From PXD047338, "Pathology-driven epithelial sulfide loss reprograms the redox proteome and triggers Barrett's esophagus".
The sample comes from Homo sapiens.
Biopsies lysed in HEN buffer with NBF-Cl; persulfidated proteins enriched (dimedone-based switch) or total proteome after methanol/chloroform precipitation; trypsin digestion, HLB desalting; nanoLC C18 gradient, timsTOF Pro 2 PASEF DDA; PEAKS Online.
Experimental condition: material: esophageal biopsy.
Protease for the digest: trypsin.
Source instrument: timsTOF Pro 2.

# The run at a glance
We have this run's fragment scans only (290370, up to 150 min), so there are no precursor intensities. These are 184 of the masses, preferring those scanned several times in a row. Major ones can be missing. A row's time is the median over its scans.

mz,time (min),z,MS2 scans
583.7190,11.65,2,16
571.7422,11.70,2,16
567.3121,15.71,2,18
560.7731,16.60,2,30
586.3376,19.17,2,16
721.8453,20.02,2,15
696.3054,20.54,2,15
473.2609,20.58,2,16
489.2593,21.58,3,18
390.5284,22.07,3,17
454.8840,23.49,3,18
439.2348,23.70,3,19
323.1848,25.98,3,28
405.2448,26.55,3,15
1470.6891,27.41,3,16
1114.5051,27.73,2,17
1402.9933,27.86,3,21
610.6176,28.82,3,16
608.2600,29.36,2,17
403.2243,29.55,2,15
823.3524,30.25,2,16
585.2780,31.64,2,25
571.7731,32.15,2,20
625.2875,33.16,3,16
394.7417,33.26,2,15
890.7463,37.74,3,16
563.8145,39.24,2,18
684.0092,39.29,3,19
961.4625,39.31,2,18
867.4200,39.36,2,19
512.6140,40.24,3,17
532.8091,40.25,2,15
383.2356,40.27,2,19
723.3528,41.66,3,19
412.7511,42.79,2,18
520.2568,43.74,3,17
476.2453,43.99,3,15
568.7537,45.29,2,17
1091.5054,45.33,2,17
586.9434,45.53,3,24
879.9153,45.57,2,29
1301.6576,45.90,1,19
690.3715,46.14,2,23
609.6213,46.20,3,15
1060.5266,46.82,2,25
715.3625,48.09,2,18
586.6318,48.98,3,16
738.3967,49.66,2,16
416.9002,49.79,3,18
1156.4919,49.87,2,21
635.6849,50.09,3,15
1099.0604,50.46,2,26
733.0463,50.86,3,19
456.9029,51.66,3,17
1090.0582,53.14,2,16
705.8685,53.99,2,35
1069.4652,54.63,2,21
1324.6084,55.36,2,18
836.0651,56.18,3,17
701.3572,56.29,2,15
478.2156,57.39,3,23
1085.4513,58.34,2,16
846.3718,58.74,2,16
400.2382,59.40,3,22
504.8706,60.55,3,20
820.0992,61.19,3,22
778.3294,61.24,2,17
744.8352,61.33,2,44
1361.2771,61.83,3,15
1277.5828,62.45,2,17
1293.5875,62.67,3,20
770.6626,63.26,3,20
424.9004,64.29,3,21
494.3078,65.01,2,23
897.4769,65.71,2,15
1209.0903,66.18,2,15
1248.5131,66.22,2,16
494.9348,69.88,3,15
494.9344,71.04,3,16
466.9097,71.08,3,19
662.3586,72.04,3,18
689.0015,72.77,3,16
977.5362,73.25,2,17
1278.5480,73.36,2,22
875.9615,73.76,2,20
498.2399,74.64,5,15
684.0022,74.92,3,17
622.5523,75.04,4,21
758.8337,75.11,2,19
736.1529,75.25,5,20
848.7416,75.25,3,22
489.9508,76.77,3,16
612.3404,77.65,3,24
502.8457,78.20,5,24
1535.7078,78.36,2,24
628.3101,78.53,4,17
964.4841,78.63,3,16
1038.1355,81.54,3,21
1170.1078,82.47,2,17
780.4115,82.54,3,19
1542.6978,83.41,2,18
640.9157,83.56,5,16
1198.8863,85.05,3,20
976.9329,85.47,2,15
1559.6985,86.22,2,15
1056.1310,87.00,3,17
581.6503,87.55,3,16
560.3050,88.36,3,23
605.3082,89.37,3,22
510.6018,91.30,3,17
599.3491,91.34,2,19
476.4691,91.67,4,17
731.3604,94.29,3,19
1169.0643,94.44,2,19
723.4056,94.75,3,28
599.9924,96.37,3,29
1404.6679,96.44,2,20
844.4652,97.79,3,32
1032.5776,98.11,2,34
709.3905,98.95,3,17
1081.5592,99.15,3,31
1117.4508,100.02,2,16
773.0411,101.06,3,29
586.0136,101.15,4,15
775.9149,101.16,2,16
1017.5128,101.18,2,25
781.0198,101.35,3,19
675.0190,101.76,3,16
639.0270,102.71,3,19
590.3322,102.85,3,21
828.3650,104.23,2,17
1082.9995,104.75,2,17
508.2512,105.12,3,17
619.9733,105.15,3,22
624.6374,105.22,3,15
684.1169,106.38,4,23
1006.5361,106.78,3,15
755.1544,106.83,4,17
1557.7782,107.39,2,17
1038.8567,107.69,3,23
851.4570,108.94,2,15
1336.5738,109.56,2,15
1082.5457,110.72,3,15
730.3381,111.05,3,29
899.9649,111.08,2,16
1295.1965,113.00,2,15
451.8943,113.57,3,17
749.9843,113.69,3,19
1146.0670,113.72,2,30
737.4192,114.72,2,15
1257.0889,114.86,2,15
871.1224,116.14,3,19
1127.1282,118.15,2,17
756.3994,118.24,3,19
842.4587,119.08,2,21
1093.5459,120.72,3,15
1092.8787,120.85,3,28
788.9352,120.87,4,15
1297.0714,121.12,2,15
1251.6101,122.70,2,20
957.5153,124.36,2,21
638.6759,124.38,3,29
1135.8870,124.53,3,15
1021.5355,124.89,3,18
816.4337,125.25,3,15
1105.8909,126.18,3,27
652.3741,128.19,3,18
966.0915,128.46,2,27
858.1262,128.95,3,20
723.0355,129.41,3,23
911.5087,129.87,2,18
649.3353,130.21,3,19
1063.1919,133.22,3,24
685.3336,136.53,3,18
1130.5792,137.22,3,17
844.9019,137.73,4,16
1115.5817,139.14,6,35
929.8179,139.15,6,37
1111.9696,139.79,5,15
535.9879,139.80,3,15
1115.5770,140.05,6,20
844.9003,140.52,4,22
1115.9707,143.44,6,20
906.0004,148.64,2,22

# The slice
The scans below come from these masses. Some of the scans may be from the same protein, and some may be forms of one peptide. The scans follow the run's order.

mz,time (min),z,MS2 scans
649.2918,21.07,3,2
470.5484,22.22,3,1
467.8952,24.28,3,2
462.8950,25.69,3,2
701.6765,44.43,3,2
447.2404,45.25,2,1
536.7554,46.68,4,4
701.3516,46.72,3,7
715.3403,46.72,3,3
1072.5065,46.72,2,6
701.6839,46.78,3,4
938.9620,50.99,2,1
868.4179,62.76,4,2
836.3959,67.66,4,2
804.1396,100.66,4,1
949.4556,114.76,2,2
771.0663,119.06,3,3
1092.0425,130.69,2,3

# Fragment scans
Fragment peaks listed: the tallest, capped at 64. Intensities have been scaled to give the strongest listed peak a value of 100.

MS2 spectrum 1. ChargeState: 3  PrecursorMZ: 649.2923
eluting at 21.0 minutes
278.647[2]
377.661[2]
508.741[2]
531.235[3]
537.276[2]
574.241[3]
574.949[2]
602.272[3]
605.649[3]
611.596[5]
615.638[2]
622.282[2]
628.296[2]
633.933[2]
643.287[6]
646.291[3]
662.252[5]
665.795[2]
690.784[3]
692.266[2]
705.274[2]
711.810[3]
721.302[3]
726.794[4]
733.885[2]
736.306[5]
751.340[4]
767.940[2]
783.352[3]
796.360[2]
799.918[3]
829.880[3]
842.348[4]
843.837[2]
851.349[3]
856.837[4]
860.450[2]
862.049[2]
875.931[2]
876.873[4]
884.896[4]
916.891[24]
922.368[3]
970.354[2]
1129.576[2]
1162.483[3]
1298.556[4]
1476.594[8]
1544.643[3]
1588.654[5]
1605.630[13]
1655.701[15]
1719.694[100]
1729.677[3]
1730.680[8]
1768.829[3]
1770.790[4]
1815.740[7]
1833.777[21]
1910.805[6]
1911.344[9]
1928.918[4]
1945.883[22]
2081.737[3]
Fragment annotation: none
Proposed peptides: no confident match

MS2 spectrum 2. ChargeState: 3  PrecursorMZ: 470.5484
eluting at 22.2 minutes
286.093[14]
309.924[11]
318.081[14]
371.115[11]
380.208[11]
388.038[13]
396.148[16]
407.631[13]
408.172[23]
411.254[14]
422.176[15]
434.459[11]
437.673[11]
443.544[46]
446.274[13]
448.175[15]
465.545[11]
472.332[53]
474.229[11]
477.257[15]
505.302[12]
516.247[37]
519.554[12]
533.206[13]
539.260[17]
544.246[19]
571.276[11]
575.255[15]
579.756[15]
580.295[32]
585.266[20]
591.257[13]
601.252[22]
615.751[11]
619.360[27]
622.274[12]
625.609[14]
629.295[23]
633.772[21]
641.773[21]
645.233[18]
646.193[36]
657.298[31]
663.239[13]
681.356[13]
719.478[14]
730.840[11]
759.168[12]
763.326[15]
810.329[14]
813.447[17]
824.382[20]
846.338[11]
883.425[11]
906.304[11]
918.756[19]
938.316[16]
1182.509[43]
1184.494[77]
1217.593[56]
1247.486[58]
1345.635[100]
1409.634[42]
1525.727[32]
Fragment annotation: none
Proposed peptides: unknown

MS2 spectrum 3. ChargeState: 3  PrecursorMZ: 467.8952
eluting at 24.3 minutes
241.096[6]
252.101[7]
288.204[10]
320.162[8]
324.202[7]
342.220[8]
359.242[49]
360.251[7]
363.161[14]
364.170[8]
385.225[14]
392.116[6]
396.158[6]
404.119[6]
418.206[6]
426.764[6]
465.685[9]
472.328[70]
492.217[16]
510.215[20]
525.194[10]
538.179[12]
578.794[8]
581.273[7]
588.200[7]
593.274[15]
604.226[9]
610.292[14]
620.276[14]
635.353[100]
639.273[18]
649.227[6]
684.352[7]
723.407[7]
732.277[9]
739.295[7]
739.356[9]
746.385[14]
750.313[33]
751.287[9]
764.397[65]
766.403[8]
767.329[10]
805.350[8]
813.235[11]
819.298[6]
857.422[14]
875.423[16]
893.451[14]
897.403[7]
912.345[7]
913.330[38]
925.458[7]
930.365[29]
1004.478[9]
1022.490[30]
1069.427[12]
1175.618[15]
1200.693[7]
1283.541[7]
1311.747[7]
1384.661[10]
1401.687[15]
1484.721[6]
Fragment annotation: 288.204 = y2, 359.242 = y3, 472.328 = y4, 635.353 = y5, 764.397 = y6, 893.451 = y7, 1022.490 = y8, 767.329 = b6, 930.365 = b7, 465.685 = b7^2+, 342.220 = y3-NH3, 746.385 = y6-H2O, 875.423 = y7-H2O, 1004.478 = y8-H2O, 492.217 = b4-NH3, 620.276 = b5-H2O, 750.313 = b6-NH3, 912.345 = b7-H2O, 913.330 = b7-NH3, 1401.687 = p, 525.194 = int HEEE
Proposed peptides:
1. KNHEEEM[Dioxidation]LALR (confidence 90%)

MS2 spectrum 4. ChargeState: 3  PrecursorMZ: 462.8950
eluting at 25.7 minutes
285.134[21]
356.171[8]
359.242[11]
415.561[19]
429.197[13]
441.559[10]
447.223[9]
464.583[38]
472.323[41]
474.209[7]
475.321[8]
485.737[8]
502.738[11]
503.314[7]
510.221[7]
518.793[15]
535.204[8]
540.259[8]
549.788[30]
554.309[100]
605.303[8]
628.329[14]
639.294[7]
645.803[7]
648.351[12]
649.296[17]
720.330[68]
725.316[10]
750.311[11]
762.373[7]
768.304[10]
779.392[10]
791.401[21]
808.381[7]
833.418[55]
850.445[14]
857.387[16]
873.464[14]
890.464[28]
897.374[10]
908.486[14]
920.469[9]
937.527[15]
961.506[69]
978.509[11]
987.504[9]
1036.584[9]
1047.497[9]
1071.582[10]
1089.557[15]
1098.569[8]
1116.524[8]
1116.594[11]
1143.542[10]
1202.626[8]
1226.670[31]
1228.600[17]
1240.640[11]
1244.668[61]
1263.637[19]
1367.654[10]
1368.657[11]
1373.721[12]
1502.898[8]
Fragment annotation: 359.242 = y3, 472.323 = y4, 1143.542 = y9, 510.221 = b4, 768.304 = b6, 750.311 = b6-H2O, 441.559 = p-CH4SO^3+
Proposed peptides:
1. KN[Deamidated]HEEEM[Oxidation]LALR (confidence 40%)
2. something else (confidence 60%)

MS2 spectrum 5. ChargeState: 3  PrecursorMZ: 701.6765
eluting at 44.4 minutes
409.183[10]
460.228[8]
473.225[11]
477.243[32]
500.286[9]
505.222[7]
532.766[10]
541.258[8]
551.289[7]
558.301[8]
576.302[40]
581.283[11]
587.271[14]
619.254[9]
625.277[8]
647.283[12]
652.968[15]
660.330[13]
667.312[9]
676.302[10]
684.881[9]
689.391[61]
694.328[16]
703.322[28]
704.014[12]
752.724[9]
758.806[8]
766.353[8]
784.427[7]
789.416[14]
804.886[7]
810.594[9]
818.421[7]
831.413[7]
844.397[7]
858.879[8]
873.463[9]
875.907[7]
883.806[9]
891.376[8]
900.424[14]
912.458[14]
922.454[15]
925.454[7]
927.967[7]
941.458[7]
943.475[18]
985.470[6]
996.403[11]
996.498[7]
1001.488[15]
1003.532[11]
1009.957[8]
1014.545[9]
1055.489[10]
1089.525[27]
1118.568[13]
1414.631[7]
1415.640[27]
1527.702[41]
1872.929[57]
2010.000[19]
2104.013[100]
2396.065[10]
Fragment annotation: 477.243 = y4, 576.302 = y5, 689.391 = y6, 818.421 = y7, 1089.525 = y10, 1872.929 = y17, 1001.488 = y18^2+, 473.225 = b4, 587.271 = b5, 844.397 = b7, 943.475 = b8, 1414.631 = b13, 1527.702 = b14, 558.301 = y5-H2O, 985.470 = y9-NH3, 927.967 = y17-H2O^2+, 925.454 = b8-H2O, 996.498 = b9-H2O, 804.886 = b15-H2O^2+
Proposed peptides:
1. TEELNKEVASN[Ammonia-loss]SELVQSSR (confidence 70%)
2. something else (confidence 30%)

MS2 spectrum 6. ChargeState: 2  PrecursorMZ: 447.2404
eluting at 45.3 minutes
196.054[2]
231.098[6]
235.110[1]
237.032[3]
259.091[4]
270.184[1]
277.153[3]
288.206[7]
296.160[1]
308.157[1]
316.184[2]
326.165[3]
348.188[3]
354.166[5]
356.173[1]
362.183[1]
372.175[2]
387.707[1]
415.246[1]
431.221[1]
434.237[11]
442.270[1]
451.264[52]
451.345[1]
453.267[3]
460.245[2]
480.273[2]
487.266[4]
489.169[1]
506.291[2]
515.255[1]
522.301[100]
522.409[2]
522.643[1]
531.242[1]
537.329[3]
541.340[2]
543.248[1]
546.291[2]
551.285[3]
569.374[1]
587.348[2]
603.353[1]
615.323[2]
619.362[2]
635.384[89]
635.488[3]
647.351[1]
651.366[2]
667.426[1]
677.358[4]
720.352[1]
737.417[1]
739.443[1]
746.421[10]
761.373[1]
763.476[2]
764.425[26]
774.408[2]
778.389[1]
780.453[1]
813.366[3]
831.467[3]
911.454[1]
Fragment annotation: 451.264 = y3, 522.301 = y4, 635.384 = y5, 764.425 = y6, 259.091 = b2, 372.175 = b3, 434.237 = y3-NH3, 746.421 = y6-H2O, 354.166 = b3-H2O, 231.098 = a2, 277.153 = int YL, 348.188 = int LAY
Proposed peptides:
1. EELAYLR (confidence 99%)

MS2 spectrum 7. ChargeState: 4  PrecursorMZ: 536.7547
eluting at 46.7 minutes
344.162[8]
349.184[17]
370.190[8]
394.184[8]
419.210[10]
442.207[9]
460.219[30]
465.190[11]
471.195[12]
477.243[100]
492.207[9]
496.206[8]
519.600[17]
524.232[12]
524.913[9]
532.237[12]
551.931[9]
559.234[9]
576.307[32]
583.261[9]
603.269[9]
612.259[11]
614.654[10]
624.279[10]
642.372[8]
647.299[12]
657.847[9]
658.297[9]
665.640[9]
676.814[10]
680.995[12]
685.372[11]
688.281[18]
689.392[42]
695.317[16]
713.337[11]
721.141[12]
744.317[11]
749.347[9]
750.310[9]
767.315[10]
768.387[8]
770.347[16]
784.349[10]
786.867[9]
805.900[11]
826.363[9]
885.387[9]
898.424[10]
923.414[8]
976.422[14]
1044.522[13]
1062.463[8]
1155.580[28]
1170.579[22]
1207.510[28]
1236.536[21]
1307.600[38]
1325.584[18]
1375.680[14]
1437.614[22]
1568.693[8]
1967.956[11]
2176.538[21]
Fragment annotation: 349.184 = y3, 477.243 = y4, 576.307 = y5, 689.392 = y6, 1568.693 = b14, 898.424 = b16^2+, 460.219 = y4-NH3, 1437.614 = b13-H2O
Proposed peptides:
1. TEELNKEVASNSELVQSSR + an aluminium ion in place of three protons (+23.958 Da) (site open) (confidence 40%)
2. something else (confidence 60%)

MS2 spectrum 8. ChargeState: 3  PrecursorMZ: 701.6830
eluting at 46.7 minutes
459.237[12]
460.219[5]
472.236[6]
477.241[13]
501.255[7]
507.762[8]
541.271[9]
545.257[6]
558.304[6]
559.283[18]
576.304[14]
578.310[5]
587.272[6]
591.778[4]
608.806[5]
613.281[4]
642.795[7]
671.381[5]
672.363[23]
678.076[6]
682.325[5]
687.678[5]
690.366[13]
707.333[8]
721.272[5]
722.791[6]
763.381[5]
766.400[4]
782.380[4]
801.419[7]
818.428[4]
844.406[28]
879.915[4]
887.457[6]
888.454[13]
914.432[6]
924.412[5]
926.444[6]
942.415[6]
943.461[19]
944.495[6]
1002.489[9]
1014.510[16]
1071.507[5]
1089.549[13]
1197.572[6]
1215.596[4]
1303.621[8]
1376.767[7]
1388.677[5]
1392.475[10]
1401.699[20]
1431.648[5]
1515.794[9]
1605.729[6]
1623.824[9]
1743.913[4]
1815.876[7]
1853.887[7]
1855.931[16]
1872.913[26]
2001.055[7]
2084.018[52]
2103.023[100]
Fragment annotation: none
Proposed peptides: none found

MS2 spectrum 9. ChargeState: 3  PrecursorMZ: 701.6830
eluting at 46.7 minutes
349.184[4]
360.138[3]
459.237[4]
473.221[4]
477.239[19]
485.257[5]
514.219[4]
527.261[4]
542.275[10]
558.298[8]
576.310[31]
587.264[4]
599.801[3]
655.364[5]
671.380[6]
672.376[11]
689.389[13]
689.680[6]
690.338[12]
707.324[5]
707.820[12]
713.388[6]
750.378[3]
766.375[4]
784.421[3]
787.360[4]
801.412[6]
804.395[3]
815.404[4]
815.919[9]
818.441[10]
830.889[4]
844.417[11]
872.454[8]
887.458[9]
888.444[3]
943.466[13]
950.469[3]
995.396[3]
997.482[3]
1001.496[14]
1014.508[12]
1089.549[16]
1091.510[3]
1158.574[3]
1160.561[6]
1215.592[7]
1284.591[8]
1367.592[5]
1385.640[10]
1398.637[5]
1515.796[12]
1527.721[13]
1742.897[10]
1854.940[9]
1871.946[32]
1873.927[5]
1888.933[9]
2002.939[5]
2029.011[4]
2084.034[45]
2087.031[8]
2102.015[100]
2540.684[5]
Fragment annotation: 349.184 = y3, 477.239 = y4, 576.310 = y5, 689.389 = y6, 818.441 = y7, 1160.561 = y11, 815.919 = y15^2+, 872.454 = y16^2+, 1001.496 = y18^2+, 360.138 = b3, 473.221 = b4, 587.264 = b5, 844.417 = b7, 943.466 = b8, 1014.508 = b9, 707.820 = b13^2+, 1527.721 = b14, 459.237 = y4-H2O, 558.298 = y5-H2O, 671.380 = y6-H2O, 672.376 = y6-NH3, 801.412 = y7-NH3, 887.458 = y8-H2O, 888.444 = y8-NH3, 750.378 = y14-NH3^2+, 1854.940 = y17-H2O, 997.482 = b9-NH3, 542.275 = b10-H2O^2+
Proposed peptides:
1. TEELNKEVASN[Ammonia-loss]SELVQSSR (confidence 65%)
2. something else (confidence 35%)

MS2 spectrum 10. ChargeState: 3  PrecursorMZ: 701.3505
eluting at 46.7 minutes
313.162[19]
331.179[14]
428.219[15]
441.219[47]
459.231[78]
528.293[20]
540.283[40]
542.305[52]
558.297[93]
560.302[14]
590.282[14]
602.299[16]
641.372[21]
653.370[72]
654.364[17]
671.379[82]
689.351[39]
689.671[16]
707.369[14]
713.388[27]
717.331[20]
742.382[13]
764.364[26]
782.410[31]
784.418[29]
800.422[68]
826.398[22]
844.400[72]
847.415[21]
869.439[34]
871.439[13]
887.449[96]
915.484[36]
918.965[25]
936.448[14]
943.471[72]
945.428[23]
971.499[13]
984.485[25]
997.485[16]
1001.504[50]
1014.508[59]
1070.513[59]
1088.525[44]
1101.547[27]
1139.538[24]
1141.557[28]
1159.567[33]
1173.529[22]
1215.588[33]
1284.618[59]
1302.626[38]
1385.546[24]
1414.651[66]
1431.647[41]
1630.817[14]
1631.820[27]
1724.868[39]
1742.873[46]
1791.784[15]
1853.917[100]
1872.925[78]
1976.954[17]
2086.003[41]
Fragment annotation: 331.179 = y3, 459.231 = y4, 558.297 = y5, 671.379 = y6, 800.422 = y7, 887.449 = y8, 1001.504 = y9, 1088.525 = y10, 1159.567 = y11, 1742.873 = y16, 844.400 = b7, 943.471 = b8, 1014.508 = b9, 1101.547 = b10, 1215.588 = b11, 1302.626 = b12, 1431.647 = b13, 313.162 = y3-H2O, 441.219 = y4-H2O, 540.283 = y5-H2O, 653.370 = y6-H2O, 654.364 = y6-NH3, 782.410 = y7-H2O, 869.439 = y8-H2O, 984.485 = y9-NH3, 1070.513 = y10-H2O, 1141.557 = y11-H2O, 1724.868 = y16-H2O, 1853.917 = y17-H2O, 826.398 = b7-H2O, 997.485 = b9-NH3, 1284.618 = b12-H2O, 1414.651 = b13-NH3, 764.364 = b14-NH3^2+
Proposed peptides:
1. TEELNKEVASNSELVQS[Dehydrated]SR (confidence 45%)
2. TEELNKEVASNSELVQSS[Dehydrated]R (confidence 45%)

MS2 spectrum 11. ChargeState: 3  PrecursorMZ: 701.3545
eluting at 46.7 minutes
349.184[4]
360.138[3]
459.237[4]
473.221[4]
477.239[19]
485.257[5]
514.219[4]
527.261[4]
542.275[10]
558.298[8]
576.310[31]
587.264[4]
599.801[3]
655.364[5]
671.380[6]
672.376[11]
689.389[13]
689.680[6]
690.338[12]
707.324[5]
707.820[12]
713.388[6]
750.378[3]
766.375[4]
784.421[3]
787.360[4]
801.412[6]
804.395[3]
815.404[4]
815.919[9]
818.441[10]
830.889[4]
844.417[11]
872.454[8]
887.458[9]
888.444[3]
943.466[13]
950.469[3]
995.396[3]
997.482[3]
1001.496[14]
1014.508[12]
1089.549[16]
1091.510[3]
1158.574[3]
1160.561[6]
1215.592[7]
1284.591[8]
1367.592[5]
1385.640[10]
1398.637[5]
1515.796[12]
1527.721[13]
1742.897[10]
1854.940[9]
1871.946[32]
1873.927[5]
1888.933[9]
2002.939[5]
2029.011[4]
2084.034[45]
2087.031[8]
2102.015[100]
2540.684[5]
Fragment annotation: 349.184 = y3, 477.239 = y4, 576.310 = y5, 689.389 = y6, 818.441 = y7, 887.458 = y8, 1001.496 = y9, 1515.796 = y14, 815.404 = y15^2+, 1742.897 = y16, 1871.946 = y17, 360.138 = b3, 473.221 = b4, 587.264 = b5, 844.417 = b7, 943.466 = b8, 1014.508 = b9, 1215.592 = b11, 1284.591 = b12, 707.324 = b13^2+, 459.237 = y4-H2O, 558.298 = y5-H2O, 671.380 = y6-H2O, 672.376 = y6-NH3, 801.412 = y7-NH3, 1854.940 = y17-NH3, 997.482 = b9-NH3, 542.275 = b10-H2O^2+, 804.395 = b15-H2O^2+, 2102.015 = p
Proposed peptides:
1. TEELNKEVASNS[Dehydrated]ELVQSSR (confidence 85%)
2. something else (confidence 15%)

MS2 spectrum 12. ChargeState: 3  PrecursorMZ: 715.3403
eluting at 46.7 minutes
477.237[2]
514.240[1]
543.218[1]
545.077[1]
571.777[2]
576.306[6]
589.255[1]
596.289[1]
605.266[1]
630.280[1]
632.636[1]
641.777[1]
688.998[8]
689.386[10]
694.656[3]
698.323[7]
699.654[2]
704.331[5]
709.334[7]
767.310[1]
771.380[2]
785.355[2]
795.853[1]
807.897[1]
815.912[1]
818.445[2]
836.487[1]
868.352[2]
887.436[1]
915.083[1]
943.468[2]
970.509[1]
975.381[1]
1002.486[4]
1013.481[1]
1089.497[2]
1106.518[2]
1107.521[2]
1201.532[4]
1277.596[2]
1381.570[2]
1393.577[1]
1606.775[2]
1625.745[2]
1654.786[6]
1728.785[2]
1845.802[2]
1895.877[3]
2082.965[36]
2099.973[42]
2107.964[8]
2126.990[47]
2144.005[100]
Fragment annotation: 477.237 = y4, 576.306 = y5, 689.386 = y6, 1201.532 = y11, 943.468 = b8, 1895.877 = y17-H2O, 698.323 = b6-NH3, 709.334 = p-H2O^3+
Proposed peptides:
1. TEELNKEVASNSELVQSSR with an aluminium ion in place of three protons (+23.958 Da) (unlocalised) (confidence 40%)
2. something else (confidence 60%)

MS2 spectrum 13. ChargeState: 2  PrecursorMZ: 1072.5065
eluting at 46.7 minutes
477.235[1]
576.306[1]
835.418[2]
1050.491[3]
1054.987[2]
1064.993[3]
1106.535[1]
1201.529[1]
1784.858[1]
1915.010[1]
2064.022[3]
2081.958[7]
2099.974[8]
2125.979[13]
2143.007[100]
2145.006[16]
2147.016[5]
Fragment annotation: 477.235 = y4, 576.306 = y5, 1106.535 = y10, 1784.858 = y16
Proposed peptides:
1. TEELNKEVASNSELVQSSR plus an aluminium ion in place of three protons (+23.958 Da), site not determined (confidence 40%)
2. something else (confidence 60%)

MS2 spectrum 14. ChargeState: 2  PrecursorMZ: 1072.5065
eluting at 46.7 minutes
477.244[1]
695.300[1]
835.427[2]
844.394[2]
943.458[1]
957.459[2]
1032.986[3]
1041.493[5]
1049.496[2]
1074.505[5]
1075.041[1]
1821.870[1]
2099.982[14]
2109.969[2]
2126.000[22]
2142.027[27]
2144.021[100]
Fragment annotation: none
Proposed peptides: no confident match

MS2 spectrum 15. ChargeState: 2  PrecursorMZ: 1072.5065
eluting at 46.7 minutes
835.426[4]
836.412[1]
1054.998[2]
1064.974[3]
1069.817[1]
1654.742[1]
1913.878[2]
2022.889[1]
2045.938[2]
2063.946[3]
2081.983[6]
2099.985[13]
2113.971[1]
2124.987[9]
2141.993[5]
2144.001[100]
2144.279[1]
Fragment annotation: 836.412 = y15^2+, 1913.878 = y17, 1654.742 = y15-NH3, 2144.001 = p
Proposed peptides:
1. TEELNKEVASNSELVQSSR with an aluminium ion in place of three protons (+23.958 Da) (unlocalised) (confidence 40%)
2. something else (confidence 60%)

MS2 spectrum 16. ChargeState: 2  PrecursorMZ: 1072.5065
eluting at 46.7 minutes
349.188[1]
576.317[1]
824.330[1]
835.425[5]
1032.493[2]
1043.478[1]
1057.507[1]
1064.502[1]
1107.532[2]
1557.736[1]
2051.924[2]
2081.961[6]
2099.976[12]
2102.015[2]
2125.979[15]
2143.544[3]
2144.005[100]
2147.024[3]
Fragment annotation: 349.188 = y3, 576.317 = y5, 1043.478 = y9, 1557.736 = y14, 2144.005 = p
Proposed peptides:
1. TEELNKEVASNSELVQSSR plus an aluminium ion in place of three protons (+23.958 Da), site not determined (confidence 40%)
2. something else (confidence 60%)

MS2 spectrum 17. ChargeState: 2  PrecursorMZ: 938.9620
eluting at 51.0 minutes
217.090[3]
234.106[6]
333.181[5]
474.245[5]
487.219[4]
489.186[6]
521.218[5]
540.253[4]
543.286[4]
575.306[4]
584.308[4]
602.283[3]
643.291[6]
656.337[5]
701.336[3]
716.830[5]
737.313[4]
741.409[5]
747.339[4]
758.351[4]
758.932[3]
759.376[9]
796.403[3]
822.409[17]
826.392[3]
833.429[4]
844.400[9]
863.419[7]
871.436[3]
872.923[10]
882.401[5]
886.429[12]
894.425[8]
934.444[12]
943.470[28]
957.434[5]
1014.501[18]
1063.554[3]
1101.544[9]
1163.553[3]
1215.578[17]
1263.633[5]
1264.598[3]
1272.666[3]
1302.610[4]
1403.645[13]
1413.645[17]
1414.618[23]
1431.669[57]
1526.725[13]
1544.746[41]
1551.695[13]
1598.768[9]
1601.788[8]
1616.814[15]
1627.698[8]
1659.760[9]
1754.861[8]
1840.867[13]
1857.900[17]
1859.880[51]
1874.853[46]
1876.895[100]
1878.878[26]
Relative to scan 11, the neutral mass is about 225.13 Da lighter. Shared peaks include that scan's b7, b8, b9 and b11.
Fragment annotation: 234.106 = y2, 333.181 = y3, 575.306 = y5, 863.419 = y8, 934.444 = y9, 844.400 = b7, 943.470 = b8, 1014.501 = b9, 1101.544 = b10, 1215.578 = b11, 1302.610 = b12, 1431.669 = b13, 1544.746 = b14, 822.409 = b15^2+, 886.429 = b16^2+, 1272.666 = y12-H2O, 826.392 = b7-H2O, 643.291 = b12-NH3^2+, 1413.645 = b13-H2O, 1414.618 = b13-NH3, 1526.725 = b14-H2O, 1754.861 = b16-NH3, 1876.895 = p
Proposed peptides:
1. TEELNKEVASNSELVQS (confidence 99%)

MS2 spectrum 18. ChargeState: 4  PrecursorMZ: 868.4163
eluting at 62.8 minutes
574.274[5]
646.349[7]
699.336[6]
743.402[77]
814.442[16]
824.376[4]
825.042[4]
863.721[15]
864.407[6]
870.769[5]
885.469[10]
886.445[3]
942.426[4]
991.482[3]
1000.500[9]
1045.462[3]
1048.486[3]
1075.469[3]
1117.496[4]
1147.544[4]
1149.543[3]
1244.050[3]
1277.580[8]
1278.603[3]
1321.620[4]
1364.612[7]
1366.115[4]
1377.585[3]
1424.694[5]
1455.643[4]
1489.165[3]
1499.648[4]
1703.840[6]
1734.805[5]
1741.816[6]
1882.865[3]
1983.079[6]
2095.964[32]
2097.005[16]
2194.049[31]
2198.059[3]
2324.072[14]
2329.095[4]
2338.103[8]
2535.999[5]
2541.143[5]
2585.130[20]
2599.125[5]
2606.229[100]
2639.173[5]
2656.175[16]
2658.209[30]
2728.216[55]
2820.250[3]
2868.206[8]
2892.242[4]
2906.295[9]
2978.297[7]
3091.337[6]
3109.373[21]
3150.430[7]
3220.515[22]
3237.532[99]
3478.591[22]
Fragment annotation: 646.349 = y6, 743.402 = y7, 814.442 = y8, 885.469 = y9, 1000.500 = y10, 1147.544 = y11, 574.274 = y11^2+, 1424.694 = b12, 1882.865 = b17, 991.482 = b18^2+, 2095.964 = b19, 1048.486 = b19^2+, 699.336 = b19^3+, 2324.072 = b21, 824.376 = b22^3+, 2728.216 = b25, 1364.612 = b25^2+, 942.426 = b26^3+, 1703.840 = b16-CH4SO, 2639.173 = b24-H2O
Proposed peptides:
1. KNHEEEM[Oxidation]LALRGQTGGDVNVEM[Oxidation]DAAPGVDLSR (confidence 90%)

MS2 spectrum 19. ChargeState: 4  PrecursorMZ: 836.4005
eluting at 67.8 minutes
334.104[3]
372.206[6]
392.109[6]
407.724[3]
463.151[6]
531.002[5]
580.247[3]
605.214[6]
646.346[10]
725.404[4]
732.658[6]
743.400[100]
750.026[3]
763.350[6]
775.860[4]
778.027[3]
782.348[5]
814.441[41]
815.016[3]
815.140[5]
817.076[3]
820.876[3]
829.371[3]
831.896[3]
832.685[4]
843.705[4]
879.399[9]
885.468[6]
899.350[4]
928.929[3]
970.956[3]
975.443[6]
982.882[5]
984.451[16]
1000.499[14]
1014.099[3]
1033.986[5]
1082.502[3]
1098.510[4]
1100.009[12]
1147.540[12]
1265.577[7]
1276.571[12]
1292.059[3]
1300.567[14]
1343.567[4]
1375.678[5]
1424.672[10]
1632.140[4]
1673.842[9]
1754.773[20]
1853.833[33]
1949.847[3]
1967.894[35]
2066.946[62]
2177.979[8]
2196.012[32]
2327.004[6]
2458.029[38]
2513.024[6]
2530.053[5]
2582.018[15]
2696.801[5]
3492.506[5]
Compared with scan 18, this peptide measures about 128.06 Da lighter. The peaks in common include that scan's y6, y7, y8, y9, y10 and y11. Shifted by that mass, divided by the ion's charge: that scan's b17 to 1754.773 (b16 here), b19 to 1967.894 (b18 here), b19^2+ to 984.451 (b18^2+ here), b21 to 2196.012 (b20 here), b25^2+ to 1300.567 (b24^2+ here).
Fragment annotation: 646.346 = y6, 743.400 = y7, 372.206 = y7^2+, 814.441 = y8, 407.724 = y8^2+, 885.468 = y9, 1000.499 = y10, 1147.540 = y11, 1276.571 = y12, 1375.678 = y13, 899.350 = b7, 1424.672 = b12, 763.350 = b13^2+, 1754.773 = b16, 1853.833 = b17, 1967.894 = b18, 984.451 = b18^2+, 2066.946 = b19, 1033.986 = b19^2+, 2196.012 = b20, 1098.510 = b20^2+, 732.658 = b20^3+, 2458.029 = b22, 843.705 = b23^3+, 1300.567 = b24^2+, 725.404 = y7-H2O, 1949.847 = b18-H2O, 975.443 = b18-H2O^2+, 2177.979 = b20-H2O, 1292.059 = b24-NH3^2+, 831.896 = p-H2O^4+, 334.104 = int M[Oxidation]DA, 392.109 = int EM[Oxidation]D, 463.151 = int EM[Oxidation]DA
Proposed peptides:
1. NHEEEM[Oxidation]LALRGQTGGDVNVEM[Oxidation]DAAPGVDLSR (confidence 90%)

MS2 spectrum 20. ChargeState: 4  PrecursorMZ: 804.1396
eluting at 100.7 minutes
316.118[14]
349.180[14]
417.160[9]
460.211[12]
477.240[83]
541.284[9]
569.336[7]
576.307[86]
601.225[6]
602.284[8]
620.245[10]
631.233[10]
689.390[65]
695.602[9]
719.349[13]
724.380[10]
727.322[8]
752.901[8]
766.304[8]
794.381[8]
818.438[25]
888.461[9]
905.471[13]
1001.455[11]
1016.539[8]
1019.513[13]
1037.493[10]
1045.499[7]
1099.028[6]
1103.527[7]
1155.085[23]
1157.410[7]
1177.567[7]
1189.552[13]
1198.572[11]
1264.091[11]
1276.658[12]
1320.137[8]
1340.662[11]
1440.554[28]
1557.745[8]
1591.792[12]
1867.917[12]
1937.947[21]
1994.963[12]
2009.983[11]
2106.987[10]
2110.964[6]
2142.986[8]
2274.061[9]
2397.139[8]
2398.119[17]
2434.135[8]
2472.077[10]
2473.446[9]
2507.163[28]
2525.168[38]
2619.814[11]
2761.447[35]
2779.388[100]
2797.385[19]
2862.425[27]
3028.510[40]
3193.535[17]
Fragment annotation: 349.180 = y3, 477.240 = y4, 576.307 = y5, 689.390 = y6, 818.438 = y7, 905.471 = y8, 1019.513 = y9, 1177.567 = y11, 1276.658 = y12, 2797.385 = y24, 316.118 = b3, 417.160 = b4, 766.304 = b6, 727.322 = b12^2+, 1937.947 = b16, 1198.572 = b21^2+, 2525.168 = b22, 460.211 = y4-NH3, 2779.388 = y24-H2O, 601.225 = b5-H2O, 1045.499 = b18-H2O^2+, 1189.552 = b21-H2O^2+, 2507.163 = b22-H2O
Proposed peptides:
1. DAETW[Oxidation]FLSKTEELNKEVASNSELVQSSR (confidence 40%)
2. something else (confidence 60%)

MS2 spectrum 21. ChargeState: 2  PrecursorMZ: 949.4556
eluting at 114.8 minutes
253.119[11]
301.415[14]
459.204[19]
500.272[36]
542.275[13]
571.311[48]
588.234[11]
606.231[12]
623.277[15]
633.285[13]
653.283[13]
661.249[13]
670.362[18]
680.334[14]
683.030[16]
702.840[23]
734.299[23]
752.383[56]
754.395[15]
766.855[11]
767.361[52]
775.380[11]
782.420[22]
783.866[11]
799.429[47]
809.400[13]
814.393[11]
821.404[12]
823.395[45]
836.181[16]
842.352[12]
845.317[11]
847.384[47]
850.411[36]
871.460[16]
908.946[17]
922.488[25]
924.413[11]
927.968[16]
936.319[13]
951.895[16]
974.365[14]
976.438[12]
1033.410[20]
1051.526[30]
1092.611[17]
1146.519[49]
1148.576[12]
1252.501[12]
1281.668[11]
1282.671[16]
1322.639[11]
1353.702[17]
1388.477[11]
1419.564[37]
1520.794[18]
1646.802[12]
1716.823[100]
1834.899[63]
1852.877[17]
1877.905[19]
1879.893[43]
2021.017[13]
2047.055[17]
Fragment annotation: 253.119 = y2, 752.383 = y6, 922.488 = y8, 1051.526 = y9, 459.204 = b4, 734.299 = b6, 847.384 = b7, 976.438 = b8, 1146.519 = b10, 766.855 = b13^2+, 823.395 = b14^2+, 1716.823 = b15, 588.234 = b5-H2O, 814.393 = b14-H2O^2+, 850.411 = b15-NH3^2+, 500.272 = int LKEE
Proposed peptides:
1. TDLEM[Oxidation]QIEGLKEELAY (confidence 99%)

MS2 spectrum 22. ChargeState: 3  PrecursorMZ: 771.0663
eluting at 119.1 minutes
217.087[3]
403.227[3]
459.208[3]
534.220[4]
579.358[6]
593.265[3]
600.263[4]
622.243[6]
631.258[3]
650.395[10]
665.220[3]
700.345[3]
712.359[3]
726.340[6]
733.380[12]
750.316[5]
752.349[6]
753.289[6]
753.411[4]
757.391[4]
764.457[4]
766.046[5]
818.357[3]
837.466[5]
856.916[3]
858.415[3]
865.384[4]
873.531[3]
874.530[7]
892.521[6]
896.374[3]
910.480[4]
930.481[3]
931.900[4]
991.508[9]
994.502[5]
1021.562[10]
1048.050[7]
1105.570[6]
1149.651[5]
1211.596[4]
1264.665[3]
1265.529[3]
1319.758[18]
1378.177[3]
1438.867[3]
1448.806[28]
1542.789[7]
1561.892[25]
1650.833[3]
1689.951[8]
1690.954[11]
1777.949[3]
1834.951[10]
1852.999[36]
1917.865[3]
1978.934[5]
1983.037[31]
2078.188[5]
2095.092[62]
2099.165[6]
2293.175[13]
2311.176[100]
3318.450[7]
Fragment annotation: 579.358 = y4, 650.395 = y5, 892.521 = y7, 1021.562 = y8, 1149.651 = y9, 1319.758 = y11, 1448.806 = y12, 1561.892 = y13, 1689.951 = y14, 1852.999 = y15, 991.508 = y16^2+, 2095.092 = y17, 1048.050 = y17^2+, 1105.570 = y18^2+, 459.208 = b4, 622.243 = b5, 1834.951 = y15-H2O, 858.415 = b15-NH3^2+, 2311.176 = p, 534.220 = int LEM[Dioxidation]Q, 1690.954 = y14 isotope
Proposed peptides:
1. TDLEM[Dioxidation]QIEGLKEELAYLRK (confidence 90%)

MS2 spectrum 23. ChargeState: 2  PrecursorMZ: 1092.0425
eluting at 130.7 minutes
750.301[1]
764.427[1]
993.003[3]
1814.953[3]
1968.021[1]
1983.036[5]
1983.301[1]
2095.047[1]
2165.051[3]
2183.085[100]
Fragment annotation: 764.427 = y6, 750.301 = b6, 2183.085 = p
Proposed peptides:
1. TDLEM[Dioxidation]QIEGLKEELAYLR (confidence 35%)
2. something else (confidence 65%)

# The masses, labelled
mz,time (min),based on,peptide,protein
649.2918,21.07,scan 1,unlabelled,-
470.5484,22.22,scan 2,unlabelled,-
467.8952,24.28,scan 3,KNHEEEM[Dioxidation]LALR,"KRT16 (or a close relative), a contaminant"
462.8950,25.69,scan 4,KN[Deamidated]HEEEM[Oxidation]LALR (only a guess),"KRT16 (or a close relative), a contaminant, if the peptide is right"
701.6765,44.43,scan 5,TEELNKEVASN[Ammonia-loss]SELVQSSR (uncertain),"KRT16 (or a close relative), a contaminant, if the peptide is right"
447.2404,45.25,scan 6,EELAYLR,"KRT16 (or a close relative), a contaminant"
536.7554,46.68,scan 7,TEELNKEVASNSELVQSSR with an aluminium ion in place of three protons (+23.958 Da) (unlocalised) (only a guess),"KRT16 (or a close relative), a contaminant, if the peptide is right"
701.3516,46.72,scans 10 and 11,TEELNKEVASNS[Dehydrated]ELVQSSR,"KRT16 (or a close relative), a contaminant"
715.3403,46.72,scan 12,"TEELNKEVASNSELVQSSR, carrying an aluminium ion in place of three protons (+23.958 Da) at an undetermined site (only a guess)","KRT16 (or a close relative), a contaminant, if the peptide is right"
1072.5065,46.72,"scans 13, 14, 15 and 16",TEELNKEVASNSELVQSSR with an aluminium ion in place of three protons (+23.958 Da) (unlocalised) (only a guess),"KRT16 (or a close relative), a contaminant, if the peptide is right"
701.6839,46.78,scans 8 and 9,TEELNKEVASN[Ammonia-loss]SELVQSSR (uncertain),"KRT16 (or a close relative), a contaminant, if the peptide is right"
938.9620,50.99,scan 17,TEELNKEVASNSELVQS,"KRT16 (or a close relative), a contaminant"
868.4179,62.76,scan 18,KNHEEEM[Oxidation]LALRGQTGGDVNVEM[Oxidation]DAAPGVDLSR,"KRT16 (or a close relative), a contaminant"
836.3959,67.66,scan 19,NHEEEM[Oxidation]LALRGQTGGDVNVEM[Oxidation]DAAPGVDLSR,"KRT16 (or a close relative), a contaminant"
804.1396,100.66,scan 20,DAETW[Oxidation]FLSKTEELNKEVASNSELVQSSR (only a guess),"KRT16 (or a close relative), a contaminant, if the peptide is right"
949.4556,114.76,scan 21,TDLEM[Oxidation]QIEGLKEELAY,"KRT16 (or a close relative), a contaminant"
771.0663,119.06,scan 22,TDLEM[Dioxidation]QIEGLKEELAYLRK,"KRT16 (or a close relative), a contaminant"
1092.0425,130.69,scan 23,TDLEM[Dioxidation]QIEGLKEELAYLR (only a guess),"KRT16 (or a close relative), a contaminant, if the peptide is right"

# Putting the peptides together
- Scans 3, 6, 10, 11, 17, 18, 19, 21 and 22: 8 peptides of Keratin, type I cytoskeletal 16 (KRT16, P08779), a common contaminant. These scans cover residues 235-284 and 312-330 of its 473 residues. 2 of the peptides could also come from a close relative. Scans 4, 5, 7, 9, 12, 13, 15, 16, 20 and 23 may belong here too.